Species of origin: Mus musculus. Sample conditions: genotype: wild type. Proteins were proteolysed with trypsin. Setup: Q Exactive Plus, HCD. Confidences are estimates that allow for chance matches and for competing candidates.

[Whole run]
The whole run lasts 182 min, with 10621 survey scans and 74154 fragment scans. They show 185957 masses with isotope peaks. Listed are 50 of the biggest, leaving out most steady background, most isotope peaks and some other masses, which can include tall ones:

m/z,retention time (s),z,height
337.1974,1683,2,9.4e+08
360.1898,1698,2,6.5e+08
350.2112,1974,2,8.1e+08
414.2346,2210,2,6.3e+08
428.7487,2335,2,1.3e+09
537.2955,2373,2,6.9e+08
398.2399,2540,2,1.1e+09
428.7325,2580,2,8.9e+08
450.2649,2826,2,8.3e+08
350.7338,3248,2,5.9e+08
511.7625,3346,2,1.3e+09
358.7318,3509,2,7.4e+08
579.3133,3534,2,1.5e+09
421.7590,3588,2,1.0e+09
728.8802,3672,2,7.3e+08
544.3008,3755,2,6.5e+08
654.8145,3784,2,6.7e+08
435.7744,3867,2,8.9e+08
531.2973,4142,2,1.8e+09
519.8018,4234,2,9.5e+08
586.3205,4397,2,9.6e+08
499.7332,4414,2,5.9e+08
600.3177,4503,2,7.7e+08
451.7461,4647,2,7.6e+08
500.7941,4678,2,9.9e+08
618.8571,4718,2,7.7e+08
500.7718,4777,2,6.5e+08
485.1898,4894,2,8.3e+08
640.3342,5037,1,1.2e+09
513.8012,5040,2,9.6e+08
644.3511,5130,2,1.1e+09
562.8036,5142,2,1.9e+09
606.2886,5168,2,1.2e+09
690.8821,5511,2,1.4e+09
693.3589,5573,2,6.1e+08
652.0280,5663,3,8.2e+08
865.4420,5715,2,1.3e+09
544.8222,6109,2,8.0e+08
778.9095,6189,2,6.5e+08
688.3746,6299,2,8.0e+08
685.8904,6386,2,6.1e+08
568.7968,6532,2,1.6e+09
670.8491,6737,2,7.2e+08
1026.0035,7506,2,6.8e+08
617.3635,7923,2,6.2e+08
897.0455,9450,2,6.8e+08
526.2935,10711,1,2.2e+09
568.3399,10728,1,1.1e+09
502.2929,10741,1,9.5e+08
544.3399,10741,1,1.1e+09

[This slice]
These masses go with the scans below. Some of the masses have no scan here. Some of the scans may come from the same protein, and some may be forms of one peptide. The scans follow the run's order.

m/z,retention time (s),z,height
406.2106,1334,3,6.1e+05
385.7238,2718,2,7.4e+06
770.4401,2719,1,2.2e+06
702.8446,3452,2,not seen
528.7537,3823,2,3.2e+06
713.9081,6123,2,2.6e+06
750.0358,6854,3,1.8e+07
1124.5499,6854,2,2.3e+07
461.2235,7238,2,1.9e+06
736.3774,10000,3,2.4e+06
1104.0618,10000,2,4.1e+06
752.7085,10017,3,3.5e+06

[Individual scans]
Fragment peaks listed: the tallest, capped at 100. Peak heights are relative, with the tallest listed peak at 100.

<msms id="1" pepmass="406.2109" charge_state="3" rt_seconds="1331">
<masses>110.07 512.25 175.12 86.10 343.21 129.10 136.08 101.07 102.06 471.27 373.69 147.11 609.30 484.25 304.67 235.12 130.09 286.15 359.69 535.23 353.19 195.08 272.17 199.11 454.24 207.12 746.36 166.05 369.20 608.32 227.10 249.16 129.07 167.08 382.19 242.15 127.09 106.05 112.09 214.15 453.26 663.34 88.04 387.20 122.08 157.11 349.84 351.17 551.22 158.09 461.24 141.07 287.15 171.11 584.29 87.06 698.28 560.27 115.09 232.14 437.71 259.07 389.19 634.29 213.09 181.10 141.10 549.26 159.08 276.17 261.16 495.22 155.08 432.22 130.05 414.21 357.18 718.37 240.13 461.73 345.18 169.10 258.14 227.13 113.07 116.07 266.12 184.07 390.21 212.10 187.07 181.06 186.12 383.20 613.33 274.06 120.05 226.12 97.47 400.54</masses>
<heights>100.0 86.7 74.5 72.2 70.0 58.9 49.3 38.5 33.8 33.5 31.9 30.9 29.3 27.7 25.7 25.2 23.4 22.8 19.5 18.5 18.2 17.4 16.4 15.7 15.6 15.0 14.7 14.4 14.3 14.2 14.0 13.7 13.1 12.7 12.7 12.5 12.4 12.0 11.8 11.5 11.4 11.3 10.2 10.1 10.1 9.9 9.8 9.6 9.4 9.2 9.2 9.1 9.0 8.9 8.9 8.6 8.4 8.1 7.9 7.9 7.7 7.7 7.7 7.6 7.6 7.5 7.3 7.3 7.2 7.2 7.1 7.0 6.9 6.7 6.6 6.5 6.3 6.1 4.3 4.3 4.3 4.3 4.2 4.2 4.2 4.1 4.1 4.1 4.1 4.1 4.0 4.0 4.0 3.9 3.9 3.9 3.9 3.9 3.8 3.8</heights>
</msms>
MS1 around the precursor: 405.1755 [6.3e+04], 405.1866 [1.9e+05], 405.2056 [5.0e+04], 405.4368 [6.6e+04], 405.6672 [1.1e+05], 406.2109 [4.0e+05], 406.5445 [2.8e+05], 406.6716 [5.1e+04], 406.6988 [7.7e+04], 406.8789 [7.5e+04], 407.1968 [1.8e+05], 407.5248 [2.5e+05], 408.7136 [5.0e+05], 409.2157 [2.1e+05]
Possible sequences: {"REPEPHQPAR": 0.99}
Source protein: EH domain-binding protein 1 (Ehbp1, Q69ZW3)
Identified fragments:
- y1, 175.12
- y3, 343.21
- y4, 471.27
- y5, 608.32
- y5++, 304.67
- y6++, 353.19
- b2, 286.15
- b3, 383.20
- b4, 512.25
- b5, 609.30
- b6, 746.36
- b7++, 437.71
- y1-H2O, 157.11
- y1-NH3, 158.09
- y4-H2O, 453.26
- y4-NH3, 454.24
- b4-NH3, 495.22
- a4, 484.25
- p-NH3+++, 400.54
- immonium Q, 101.07
- immonium E, 102.06
- immonium H, 110.07
- immonium R-NH3, 112.09

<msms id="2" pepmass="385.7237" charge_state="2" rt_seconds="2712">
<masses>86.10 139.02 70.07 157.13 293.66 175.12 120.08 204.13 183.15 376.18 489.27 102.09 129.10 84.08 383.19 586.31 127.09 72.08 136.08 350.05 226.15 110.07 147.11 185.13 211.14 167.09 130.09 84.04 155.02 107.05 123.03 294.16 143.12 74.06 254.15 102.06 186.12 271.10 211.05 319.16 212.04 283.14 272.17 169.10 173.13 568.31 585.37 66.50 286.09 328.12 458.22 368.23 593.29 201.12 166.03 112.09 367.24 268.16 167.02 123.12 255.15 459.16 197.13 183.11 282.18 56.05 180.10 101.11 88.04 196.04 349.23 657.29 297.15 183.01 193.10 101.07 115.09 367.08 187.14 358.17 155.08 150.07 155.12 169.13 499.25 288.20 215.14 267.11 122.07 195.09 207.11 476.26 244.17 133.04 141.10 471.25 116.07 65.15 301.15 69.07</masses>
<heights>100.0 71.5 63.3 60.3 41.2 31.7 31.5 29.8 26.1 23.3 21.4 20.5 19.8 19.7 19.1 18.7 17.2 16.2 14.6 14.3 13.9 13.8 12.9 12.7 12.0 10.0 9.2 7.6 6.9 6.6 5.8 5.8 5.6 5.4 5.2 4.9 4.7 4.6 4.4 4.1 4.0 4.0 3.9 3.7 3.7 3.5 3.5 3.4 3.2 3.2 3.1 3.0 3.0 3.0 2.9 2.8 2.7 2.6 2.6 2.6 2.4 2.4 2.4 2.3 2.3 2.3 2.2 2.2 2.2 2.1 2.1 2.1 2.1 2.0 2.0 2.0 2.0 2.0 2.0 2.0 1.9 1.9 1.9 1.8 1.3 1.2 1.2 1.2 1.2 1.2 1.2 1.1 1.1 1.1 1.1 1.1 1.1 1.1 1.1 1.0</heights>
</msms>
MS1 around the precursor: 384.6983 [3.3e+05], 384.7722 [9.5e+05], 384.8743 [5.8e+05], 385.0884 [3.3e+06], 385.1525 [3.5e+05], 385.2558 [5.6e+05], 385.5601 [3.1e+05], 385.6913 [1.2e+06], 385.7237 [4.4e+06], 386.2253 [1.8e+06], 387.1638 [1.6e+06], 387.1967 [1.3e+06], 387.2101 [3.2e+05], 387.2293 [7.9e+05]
Possible sequences: {"LAPSTPGK": 0.85}
Source protein: Erythrocyte membrane protein band 4.1 like 1 (Epb41l1, E9PV14)
Identified fragments:
- y1, 147.11
- y2, 204.13
- y5, 489.27
- y6++, 293.66
- b2, 185.13
- b3, 282.18
- y1-H2O, 129.10
- y1-NH3, 130.09
- y2-H2O, 186.12
- y5-H2O, 471.25
- y6-H2O, 568.31
- a2, 157.13
- internal PSTP, 383.19
- immonium P, 70.07
- immonium T, 74.06
- immonium K-NH3, 84.08
- immonium L/I, 86.10
- immonium K, 101.11

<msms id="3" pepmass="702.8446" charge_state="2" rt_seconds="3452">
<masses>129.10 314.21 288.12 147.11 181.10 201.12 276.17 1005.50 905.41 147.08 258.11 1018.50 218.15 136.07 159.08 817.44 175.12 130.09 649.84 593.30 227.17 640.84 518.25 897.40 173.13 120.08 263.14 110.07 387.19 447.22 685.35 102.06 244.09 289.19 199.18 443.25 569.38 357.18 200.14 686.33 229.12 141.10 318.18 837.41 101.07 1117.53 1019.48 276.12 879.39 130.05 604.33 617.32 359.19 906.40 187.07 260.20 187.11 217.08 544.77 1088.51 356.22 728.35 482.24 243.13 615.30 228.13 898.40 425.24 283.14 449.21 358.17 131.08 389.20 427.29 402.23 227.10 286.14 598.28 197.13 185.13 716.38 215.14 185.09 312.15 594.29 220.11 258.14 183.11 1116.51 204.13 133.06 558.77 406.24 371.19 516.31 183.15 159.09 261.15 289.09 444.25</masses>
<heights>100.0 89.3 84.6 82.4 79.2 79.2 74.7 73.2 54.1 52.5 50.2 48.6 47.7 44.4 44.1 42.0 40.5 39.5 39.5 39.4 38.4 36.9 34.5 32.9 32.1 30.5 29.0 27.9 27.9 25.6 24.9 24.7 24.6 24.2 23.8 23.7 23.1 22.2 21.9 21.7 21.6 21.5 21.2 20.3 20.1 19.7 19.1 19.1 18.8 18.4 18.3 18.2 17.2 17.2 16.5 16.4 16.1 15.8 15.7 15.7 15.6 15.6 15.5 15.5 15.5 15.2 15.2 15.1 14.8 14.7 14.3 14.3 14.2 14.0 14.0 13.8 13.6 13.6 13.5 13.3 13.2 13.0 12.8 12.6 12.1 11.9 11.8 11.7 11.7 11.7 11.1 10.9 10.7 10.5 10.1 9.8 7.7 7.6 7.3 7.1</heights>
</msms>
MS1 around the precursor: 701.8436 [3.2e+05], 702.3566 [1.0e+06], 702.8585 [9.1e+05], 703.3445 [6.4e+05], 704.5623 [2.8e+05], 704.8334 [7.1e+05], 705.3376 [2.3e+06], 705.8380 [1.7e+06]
Possible sequences: {"TGEVIC[Carbamidomethyl]QVAEGNK": 0.99}
Source protein: Aldehyde dehydrogenase, mitochondrial (Aldh2, P47738)
Identified fragments:
- y1, 147.11
- y2, 261.15
- y3, 318.18
- y4, 447.22
- y5, 518.25
- y6, 617.32
- y8, 905.41
- y9, 1018.50
- b2, 159.08
- b3, 288.12
- b4, 387.19
- y1-H2O, 129.10
- y1-NH3, 130.09
- y7-NH3, 728.35
- y11-NH3++, 615.30
- a2, 131.08
- a4, 359.19
- internal AEG, 258.11
- internal GEV, 286.14
- immonium Q, 101.07
- immonium E, 102.06

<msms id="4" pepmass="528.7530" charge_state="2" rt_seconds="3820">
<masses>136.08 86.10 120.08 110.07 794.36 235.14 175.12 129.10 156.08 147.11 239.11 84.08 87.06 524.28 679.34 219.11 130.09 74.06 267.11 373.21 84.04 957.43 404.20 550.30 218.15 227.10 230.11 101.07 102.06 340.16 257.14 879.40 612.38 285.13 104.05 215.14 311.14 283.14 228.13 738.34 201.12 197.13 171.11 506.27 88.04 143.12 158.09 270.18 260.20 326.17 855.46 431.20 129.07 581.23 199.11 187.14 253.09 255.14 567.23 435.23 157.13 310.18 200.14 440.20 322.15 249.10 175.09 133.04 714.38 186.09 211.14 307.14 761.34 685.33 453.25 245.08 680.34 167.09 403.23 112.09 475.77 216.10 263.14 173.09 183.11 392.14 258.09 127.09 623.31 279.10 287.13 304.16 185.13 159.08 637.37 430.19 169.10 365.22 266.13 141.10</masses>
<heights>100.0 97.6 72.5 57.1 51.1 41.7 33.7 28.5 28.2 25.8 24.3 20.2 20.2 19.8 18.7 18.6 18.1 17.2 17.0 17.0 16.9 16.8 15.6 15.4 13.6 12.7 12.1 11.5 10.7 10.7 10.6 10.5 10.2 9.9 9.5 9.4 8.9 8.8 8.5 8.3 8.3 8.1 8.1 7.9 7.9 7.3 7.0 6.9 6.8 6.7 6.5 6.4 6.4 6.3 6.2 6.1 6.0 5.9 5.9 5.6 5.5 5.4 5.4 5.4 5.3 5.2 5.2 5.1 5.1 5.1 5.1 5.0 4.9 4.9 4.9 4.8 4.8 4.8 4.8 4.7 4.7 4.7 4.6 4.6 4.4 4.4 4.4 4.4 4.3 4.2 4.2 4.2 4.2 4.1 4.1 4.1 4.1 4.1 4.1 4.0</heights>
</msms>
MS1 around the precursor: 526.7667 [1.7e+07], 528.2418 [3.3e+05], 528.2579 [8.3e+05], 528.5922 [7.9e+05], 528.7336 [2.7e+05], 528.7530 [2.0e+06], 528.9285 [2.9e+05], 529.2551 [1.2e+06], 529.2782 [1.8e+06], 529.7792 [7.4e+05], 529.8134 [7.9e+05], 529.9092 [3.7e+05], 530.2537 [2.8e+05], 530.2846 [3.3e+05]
Possible sequences: {"VYDEFVER": 0.99}
Source protein: Aldehyde dehydrogenase, mitochondrial (Aldh2, P47738)
Identified fragments:
- y1, 175.12
- y2, 304.16
- y3, 403.23
- y4, 550.30
- y5, 679.34
- y6, 794.36
- y7, 957.43
- b2, 263.14
- y1-NH3, 158.09
- y2-NH3, 287.13
- a2, 235.14
- internal DEF, 392.14
- immonium E-H2O, 84.04
- immonium D, 88.04
- immonium E, 102.06
- immonium R-NH3, 112.09
- immonium F, 120.08
- immonium Y, 136.08

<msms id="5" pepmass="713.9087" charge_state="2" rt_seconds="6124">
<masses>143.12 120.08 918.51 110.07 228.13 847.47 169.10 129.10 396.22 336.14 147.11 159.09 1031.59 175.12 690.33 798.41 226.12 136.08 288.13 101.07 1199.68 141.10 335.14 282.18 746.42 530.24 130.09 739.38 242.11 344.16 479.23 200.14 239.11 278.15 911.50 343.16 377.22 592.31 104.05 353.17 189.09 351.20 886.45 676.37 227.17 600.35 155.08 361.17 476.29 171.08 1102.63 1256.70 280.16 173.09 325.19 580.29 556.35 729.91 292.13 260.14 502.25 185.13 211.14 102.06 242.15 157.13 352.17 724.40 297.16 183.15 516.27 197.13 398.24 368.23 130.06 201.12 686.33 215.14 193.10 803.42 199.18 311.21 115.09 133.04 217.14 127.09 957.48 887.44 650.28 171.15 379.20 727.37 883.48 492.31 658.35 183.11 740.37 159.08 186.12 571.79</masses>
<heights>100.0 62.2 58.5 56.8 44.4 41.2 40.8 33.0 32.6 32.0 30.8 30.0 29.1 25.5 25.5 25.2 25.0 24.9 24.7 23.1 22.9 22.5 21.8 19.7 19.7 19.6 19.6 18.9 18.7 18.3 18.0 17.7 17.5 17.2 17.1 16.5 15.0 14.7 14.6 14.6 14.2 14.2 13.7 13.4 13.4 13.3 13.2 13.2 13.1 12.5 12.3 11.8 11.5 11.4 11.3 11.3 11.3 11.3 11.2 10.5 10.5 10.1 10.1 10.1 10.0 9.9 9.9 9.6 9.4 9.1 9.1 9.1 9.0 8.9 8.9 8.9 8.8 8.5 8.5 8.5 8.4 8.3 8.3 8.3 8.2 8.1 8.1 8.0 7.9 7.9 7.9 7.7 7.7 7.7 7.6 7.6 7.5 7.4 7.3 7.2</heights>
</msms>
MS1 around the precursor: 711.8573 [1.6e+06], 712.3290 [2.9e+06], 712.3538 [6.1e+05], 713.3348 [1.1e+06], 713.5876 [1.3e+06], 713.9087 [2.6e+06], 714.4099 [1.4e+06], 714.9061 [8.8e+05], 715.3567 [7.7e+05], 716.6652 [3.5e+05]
Possible sequences: {"[Carbamidomethyl]-LGPALATGNVVVMK": 0.85}
Source protein: Aldehyde dehydrogenase, mitochondrial (Aldh2, P47738)
Identified fragments:
- y1, 147.11
- y2, 278.15
- y3, 377.22
- y4, 476.29
- y7, 746.42
- y8, 847.47
- y9, 918.51
- y10, 1031.59
- y11, 1102.63
- y12, 1199.68
- y12++, 600.35
- y13, 1256.70
- b2, 228.13
- b3, 325.19
- b4, 396.22
- y1-H2O, 129.10
- y1-NH3, 130.09
- y2-H2O, 260.14
- a1, 143.12
- a2, 200.14
- a4, 368.23
- internal GPA, 226.12
- internal PAL, 282.18
- immonium M, 104.05

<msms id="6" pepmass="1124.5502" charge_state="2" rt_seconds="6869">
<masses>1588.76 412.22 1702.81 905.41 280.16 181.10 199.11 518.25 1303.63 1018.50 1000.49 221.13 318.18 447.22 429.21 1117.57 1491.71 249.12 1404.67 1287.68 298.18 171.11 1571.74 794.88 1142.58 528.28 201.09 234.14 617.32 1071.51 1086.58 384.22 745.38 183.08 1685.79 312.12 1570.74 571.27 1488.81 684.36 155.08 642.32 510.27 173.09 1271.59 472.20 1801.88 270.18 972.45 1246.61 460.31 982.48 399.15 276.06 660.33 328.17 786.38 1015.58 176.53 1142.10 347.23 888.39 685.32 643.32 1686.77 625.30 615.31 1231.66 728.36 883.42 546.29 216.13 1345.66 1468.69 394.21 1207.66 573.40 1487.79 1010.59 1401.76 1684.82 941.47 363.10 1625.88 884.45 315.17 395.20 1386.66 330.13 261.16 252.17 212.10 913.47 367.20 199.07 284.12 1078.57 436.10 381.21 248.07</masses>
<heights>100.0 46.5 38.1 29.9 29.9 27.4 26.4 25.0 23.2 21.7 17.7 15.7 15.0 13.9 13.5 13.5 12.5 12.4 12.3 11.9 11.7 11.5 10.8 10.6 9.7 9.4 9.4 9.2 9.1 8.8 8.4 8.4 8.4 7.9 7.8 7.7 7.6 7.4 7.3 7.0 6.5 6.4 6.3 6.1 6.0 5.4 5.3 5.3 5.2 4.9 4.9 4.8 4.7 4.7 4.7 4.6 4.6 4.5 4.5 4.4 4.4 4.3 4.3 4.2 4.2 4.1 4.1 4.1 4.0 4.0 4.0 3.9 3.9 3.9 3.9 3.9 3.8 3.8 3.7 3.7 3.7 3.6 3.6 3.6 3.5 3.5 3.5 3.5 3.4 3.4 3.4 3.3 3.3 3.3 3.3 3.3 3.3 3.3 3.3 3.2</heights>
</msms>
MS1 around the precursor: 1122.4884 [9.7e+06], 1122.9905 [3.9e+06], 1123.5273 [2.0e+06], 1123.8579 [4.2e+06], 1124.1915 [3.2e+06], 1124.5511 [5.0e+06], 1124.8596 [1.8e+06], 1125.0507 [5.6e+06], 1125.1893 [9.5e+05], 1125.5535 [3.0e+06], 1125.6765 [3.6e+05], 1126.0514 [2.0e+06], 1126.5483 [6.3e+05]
Relative to scan 3, this peptide measures about 843.41 Da heavier. The peaks in common include that scan's y2, y3, y5, y6, y8 and y9.
Possible sequences: {"TFPTVNPSTGEVIC[Carbamidomethyl]QVAEGNK": 0.99}
Source protein: Aldehyde dehydrogenase, mitochondrial (Aldh2, P47738)
Identified fragments:
- y2, 261.16
- y3, 318.18
- y5, 518.25
- y6, 617.32
- y7, 745.38
- y8, 905.41
- y9, 1018.50
- y10, 1117.57
- y11, 1246.61
- y12, 1303.63
- y13, 1404.67
- y14, 1491.71
- y15, 1588.76
- y15++, 794.88
- y16, 1702.81
- y19++, 1000.49
- b2, 249.12
- b4, 447.22
- b5, 546.29
- b6, 660.33
- b17, 1801.88
- y7-NH3, 728.36
- y8-NH3, 888.39
- y13-H2O, 1386.66
- y15-H2O, 1570.74
- y15-NH3, 1571.74
- y16-NH3, 1685.79
- b3-H2O, 328.17
- b4-H2O, 429.21
- b5-H2O, 528.28
- b6-H2O, 642.32
- a2, 221.13
- internal VA, 171.11
- internal AE-CO, 173.09
- internal PT-H2O, 181.10
- internal AE-H2O, 183.08
- internal PT, 199.11
- internal AE, 201.09
- internal NP, 212.10
- internal PTV-H2O, 280.16
- internal PTV, 298.18
- internal TVN, 315.17
- internal PTVN, 412.22
- internal PSTGE, 472.20
- internal PSTGEV, 571.27

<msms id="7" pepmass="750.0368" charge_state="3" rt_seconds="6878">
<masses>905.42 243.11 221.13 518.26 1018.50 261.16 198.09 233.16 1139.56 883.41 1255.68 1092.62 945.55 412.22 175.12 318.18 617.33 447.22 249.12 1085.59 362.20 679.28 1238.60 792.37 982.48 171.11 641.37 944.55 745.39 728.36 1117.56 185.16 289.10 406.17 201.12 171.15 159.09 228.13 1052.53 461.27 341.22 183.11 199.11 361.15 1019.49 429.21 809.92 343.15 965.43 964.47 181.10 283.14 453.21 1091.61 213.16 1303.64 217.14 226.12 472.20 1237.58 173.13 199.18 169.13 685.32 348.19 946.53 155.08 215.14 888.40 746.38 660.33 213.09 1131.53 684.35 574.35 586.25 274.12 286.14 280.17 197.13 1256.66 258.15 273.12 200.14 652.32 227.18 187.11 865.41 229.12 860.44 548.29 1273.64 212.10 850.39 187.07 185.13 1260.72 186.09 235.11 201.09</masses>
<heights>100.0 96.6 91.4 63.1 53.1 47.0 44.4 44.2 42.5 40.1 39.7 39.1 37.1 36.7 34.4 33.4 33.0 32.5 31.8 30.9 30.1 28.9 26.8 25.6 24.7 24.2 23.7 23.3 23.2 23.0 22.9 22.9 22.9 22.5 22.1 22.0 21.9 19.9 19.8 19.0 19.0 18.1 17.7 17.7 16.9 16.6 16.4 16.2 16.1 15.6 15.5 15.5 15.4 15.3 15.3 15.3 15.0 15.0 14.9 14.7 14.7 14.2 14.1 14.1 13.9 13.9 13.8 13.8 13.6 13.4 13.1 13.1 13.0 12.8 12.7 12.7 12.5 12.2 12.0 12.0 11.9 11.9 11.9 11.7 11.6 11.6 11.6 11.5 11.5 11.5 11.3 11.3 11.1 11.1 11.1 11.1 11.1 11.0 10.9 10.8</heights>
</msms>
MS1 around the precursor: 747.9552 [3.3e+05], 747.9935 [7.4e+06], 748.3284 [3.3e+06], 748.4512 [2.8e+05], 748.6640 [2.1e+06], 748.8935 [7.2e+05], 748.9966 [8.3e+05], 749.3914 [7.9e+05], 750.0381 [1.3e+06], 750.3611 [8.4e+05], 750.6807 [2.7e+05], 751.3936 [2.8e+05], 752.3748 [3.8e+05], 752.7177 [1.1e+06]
Same neutral mass as scan 6, in a different charge state and at about the same time. Recurring here: scan 6's y3, y5, y6, y7, y8, y9, y10 and y12.
Possible sequences: {"TFPTVNPSTGEVIC[Carbamidomethyl]QVAEGNK": 0.99}
Source protein: Aldehyde dehydrogenase, mitochondrial (Aldh2, P47738)
Identified fragments:
- y2, 261.16
- y3, 318.18
- y5, 518.26
- y6, 617.33
- y7, 745.39
- y8, 905.42
- y8++, 453.21
- y9, 1018.50
- y10, 1117.56
- y12, 1303.64
- y12++, 652.32
- b2, 249.12
- b4, 447.22
- b6, 660.33
- b11, 1131.53
- y7-NH3, 728.36
- y8-NH3, 888.40
- b4-H2O, 429.21
- a2, 221.13
- internal PST, 286.14
- internal PTVN, 412.22
- internal PSTGE, 472.20

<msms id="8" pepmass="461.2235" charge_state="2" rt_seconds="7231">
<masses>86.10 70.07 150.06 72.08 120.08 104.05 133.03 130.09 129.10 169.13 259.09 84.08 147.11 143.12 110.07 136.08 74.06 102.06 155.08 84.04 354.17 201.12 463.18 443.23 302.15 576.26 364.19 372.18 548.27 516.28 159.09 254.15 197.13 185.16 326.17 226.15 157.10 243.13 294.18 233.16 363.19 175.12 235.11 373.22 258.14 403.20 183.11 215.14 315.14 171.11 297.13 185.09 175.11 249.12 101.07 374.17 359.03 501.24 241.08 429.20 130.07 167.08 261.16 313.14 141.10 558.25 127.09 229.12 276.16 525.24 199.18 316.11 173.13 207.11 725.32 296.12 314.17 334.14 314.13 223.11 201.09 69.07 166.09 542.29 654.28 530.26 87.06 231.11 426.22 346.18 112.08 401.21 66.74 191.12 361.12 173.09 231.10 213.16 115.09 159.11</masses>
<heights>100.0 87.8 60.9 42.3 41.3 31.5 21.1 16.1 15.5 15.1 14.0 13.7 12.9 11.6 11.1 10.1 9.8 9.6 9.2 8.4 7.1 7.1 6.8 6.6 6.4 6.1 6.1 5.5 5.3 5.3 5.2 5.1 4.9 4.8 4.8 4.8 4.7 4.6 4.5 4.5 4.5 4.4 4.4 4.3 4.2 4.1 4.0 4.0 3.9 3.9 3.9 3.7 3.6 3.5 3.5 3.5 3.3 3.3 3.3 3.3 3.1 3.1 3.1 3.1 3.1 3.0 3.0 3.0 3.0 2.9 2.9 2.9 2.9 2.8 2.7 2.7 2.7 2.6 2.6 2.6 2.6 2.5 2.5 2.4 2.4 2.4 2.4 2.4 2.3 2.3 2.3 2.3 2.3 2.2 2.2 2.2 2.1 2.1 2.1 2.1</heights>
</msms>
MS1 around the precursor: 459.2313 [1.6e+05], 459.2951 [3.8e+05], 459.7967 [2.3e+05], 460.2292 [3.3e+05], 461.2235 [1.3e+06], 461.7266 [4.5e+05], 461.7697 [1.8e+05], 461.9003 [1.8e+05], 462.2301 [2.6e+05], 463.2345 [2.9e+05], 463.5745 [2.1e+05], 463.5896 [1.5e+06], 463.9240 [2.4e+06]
Possible sequences: {"EEIFGPVM": 0.98}
Source protein: Aldehyde dehydrogenase, mitochondrial (Aldh2, P47738) (or a close relative)
Identified fragments:
- y1, 150.06
- y2, 249.12
- y3, 346.18
- y4, 403.20
- b2, 259.09
- b3, 372.18
- b5, 576.26
- y2-H2O, 231.11
- b2-H2O, 241.08
- b3-H2O, 354.17
- b4-H2O, 501.24
- b5-H2O, 558.25
- a1, 102.06
- a2, 231.10
- a5, 548.27
- internal GP-CO, 127.09
- internal GP, 155.08
- internal PV-CO, 169.13
- internal PV, 197.13
- internal EI-CO, 215.14
- internal IF-CO, 233.16
- internal EI, 243.13
- internal GPV, 254.15
- internal IF, 261.16
- internal FGP, 302.15
- immonium P, 70.07
- immonium V, 72.08
- immonium E-H2O, 84.04
- immonium L/I, 86.10
- immonium M, 104.05
- immonium F, 120.08

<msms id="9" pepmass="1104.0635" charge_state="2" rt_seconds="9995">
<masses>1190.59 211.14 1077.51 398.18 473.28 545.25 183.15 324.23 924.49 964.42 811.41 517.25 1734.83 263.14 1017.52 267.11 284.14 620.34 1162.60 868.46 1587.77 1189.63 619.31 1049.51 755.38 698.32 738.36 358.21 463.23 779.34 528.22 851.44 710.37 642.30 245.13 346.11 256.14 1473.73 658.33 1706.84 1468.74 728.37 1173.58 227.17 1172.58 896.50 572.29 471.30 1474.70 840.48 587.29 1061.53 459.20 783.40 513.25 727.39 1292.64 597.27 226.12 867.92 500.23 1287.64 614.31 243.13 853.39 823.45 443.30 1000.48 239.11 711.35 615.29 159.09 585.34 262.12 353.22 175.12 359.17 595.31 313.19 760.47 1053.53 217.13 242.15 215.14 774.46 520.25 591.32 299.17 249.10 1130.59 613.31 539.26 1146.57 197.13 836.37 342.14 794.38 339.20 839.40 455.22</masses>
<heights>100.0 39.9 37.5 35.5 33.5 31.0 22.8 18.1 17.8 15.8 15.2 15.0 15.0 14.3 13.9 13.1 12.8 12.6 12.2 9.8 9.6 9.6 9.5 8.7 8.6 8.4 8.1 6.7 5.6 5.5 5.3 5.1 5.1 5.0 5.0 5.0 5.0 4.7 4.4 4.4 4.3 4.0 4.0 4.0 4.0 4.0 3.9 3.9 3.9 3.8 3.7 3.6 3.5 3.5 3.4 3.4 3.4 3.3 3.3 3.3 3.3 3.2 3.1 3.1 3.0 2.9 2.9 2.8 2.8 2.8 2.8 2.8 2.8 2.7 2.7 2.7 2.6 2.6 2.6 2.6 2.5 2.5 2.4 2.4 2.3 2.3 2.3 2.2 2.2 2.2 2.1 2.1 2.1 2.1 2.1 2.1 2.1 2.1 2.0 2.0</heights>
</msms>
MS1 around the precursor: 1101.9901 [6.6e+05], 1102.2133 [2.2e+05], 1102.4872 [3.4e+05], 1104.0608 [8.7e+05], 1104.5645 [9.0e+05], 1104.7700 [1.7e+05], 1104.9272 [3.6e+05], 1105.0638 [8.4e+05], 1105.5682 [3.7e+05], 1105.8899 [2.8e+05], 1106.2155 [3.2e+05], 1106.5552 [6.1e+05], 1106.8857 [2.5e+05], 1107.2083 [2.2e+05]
Possible sequences: {"HEPVGVC[Carbamidomethyl]GQIIPWNFPLLM": 0.99}
Source protein: Aldehyde dehydrogenase, mitochondrial (Aldh2, P47738)
Identified fragments:
- y2, 263.14
- y4, 473.28
- y5, 620.34
- y8, 1017.52
- y9, 1130.59
- b2, 267.11
- b4, 463.23
- b5, 520.25
- b6, 619.31
- b7, 779.34
- b8, 836.37
- b9, 964.42
- b10, 1077.51
- b10++, 539.26
- b11, 1190.59
- b12, 1287.64
- b13, 1473.73
- b14, 1587.77
- b14++, 794.38
- b15, 1734.83
- b15++, 867.92
- y3-H2O, 358.21
- y8-NH3, 1000.48
- b2-H2O, 249.10
- b11-H2O, 1172.58
- b11-NH3, 1173.58
- b11-NH3++, 587.29
- a2, 239.11
- a6, 591.32
- a10, 1049.51
- a11, 1162.60
- a15, 1706.84
- internal IP-CO, 183.15
- internal PV, 197.13
- internal IP, 211.14
- internal FP-CO, 217.13
- internal II, 227.17
- internal QI, 242.15
- internal FP, 245.13
- internal PW-CO, 256.14
- internal NF, 262.12
- internal PW, 284.14
- internal GQI, 299.17
- internal IIP, 324.23
- internal C[Carbamidomethyl]GQ, 346.11
- internal PVGV, 353.22
- internal NFP, 359.17
- internal PWN, 398.18
- internal FPLL, 471.30
- internal PVGVC[Carbamidomethyl], 513.25
- internal PWNF, 545.25
- internal PWNFP, 642.30
- internal PWNFPL, 755.38
- immonium W, 159.09

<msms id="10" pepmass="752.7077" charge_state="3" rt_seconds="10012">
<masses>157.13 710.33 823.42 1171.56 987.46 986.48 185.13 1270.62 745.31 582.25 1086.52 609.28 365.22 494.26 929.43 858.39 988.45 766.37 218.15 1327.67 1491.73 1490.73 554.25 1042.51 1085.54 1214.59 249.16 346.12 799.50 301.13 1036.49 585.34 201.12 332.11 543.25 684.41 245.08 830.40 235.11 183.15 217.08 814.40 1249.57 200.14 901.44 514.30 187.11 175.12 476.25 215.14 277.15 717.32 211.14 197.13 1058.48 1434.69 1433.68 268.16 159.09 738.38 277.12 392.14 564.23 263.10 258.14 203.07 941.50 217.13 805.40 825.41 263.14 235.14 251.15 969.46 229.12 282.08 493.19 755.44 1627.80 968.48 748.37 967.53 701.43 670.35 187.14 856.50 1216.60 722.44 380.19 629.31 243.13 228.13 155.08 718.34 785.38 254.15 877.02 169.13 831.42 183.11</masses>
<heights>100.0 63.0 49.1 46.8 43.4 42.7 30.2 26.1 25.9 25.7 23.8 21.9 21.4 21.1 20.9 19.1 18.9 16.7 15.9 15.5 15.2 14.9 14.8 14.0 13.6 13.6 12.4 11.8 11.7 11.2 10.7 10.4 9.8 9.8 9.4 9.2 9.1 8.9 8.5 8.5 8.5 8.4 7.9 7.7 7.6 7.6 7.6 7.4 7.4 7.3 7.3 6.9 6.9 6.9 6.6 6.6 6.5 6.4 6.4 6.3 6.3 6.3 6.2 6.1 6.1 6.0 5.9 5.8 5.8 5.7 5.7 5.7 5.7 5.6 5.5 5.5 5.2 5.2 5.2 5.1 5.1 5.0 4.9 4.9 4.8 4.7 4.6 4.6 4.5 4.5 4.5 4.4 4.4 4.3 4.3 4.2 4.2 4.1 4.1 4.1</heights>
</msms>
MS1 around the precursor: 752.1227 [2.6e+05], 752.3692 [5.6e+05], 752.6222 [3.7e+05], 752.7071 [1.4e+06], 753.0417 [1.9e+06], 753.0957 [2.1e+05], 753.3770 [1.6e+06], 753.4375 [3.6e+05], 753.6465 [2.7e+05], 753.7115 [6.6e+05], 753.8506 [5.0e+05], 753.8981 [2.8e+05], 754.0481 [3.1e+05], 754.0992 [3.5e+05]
Possible sequences: {"AISDELHYLEVYLTDEFAK": 0.99}
Source protein: Vacuolar protein sorting-associated protein 35 (Vps35, Q9EQH3)
Identified fragments:
- y2, 218.15
- y3, 365.22
- y3++, 183.11
- y4, 494.26
- y5, 609.28
- y6, 710.33
- y7, 823.42
- y8, 986.48
- y9, 1085.54
- y10, 1214.59
- y11, 1327.67
- y12, 1490.73
- y13, 1627.80
- y13++, 814.40
- y17++, 1036.49
- b2, 185.13
- b6, 629.31
- b7, 766.37
- b8, 929.43
- b9, 1042.51
- b10, 1171.56
- b11, 1270.62
- b12, 1433.68
- y2-H2O, 200.14
- y2-NH3, 201.12
- y4-H2O, 476.25
- y7-H2O, 805.40
- b3-H2O, 254.15
- a2, 157.13
- a7, 738.38
- a8, 901.44
- internal LT-CO, 187.14
- internal LT-H2O, 197.13
- internal SD, 203.07
- internal LT, 215.14
- internal TD, 217.08
- internal EV, 229.12
- internal VY-CO, 235.14
- internal EL, 243.13
- internal DE, 245.08
- internal YL-CO, 249.16
- internal LH, 251.15
- internal VY, 263.14
- internal EF, 277.12
- internal YL, 277.15
- internal HY, 301.13
- internal SDE, 332.11
- internal TDE, 346.12
- internal ELH, 380.19
- internal DEF, 392.14
- internal ELHY, 543.25
- b12 isotope, 1434.69
- y12 isotope, 1491.73

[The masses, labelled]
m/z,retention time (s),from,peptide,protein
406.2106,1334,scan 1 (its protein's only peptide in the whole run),REPEPHQPAR,Ehbp1 (rests on one peptide)
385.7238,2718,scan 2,LAPSTPGK,Epb41l1
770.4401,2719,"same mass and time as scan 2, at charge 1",LAPSTPGK,Epb41l1
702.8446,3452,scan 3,TGEVIC[Carbamidomethyl]QVAEGNK,Aldh2
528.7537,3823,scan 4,VYDEFVER,Aldh2
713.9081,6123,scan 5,[Carbamidomethyl]-LGPALATGNVVVMK,Aldh2
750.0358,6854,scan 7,TFPTVNPSTGEVIC[Carbamidomethyl]QVAEGNK,Aldh2
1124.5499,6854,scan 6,TFPTVNPSTGEVIC[Carbamidomethyl]QVAEGNK,Aldh2
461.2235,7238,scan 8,EEIFGPVM,Aldh2 (or a close relative)
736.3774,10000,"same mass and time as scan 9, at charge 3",HEPVGVC[Carbamidomethyl]GQIIPWNFPLLM,Aldh2
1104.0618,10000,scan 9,HEPVGVC[Carbamidomethyl]GQIIPWNFPLLM,Aldh2
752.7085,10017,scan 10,AISDELHYLEVYLTDEFAK,Vps35

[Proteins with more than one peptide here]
- Scans 3, 4, 5, 6, 7, 8 and 9: 6 peptides of Aldehyde dehydrogenase, mitochondrial (Aldh2, P47738). These scans cover residues 55-75, 175-193, 198-211, 333-340 and 417-424 of its 519 residues. 1 of the peptides could also come from a close relative.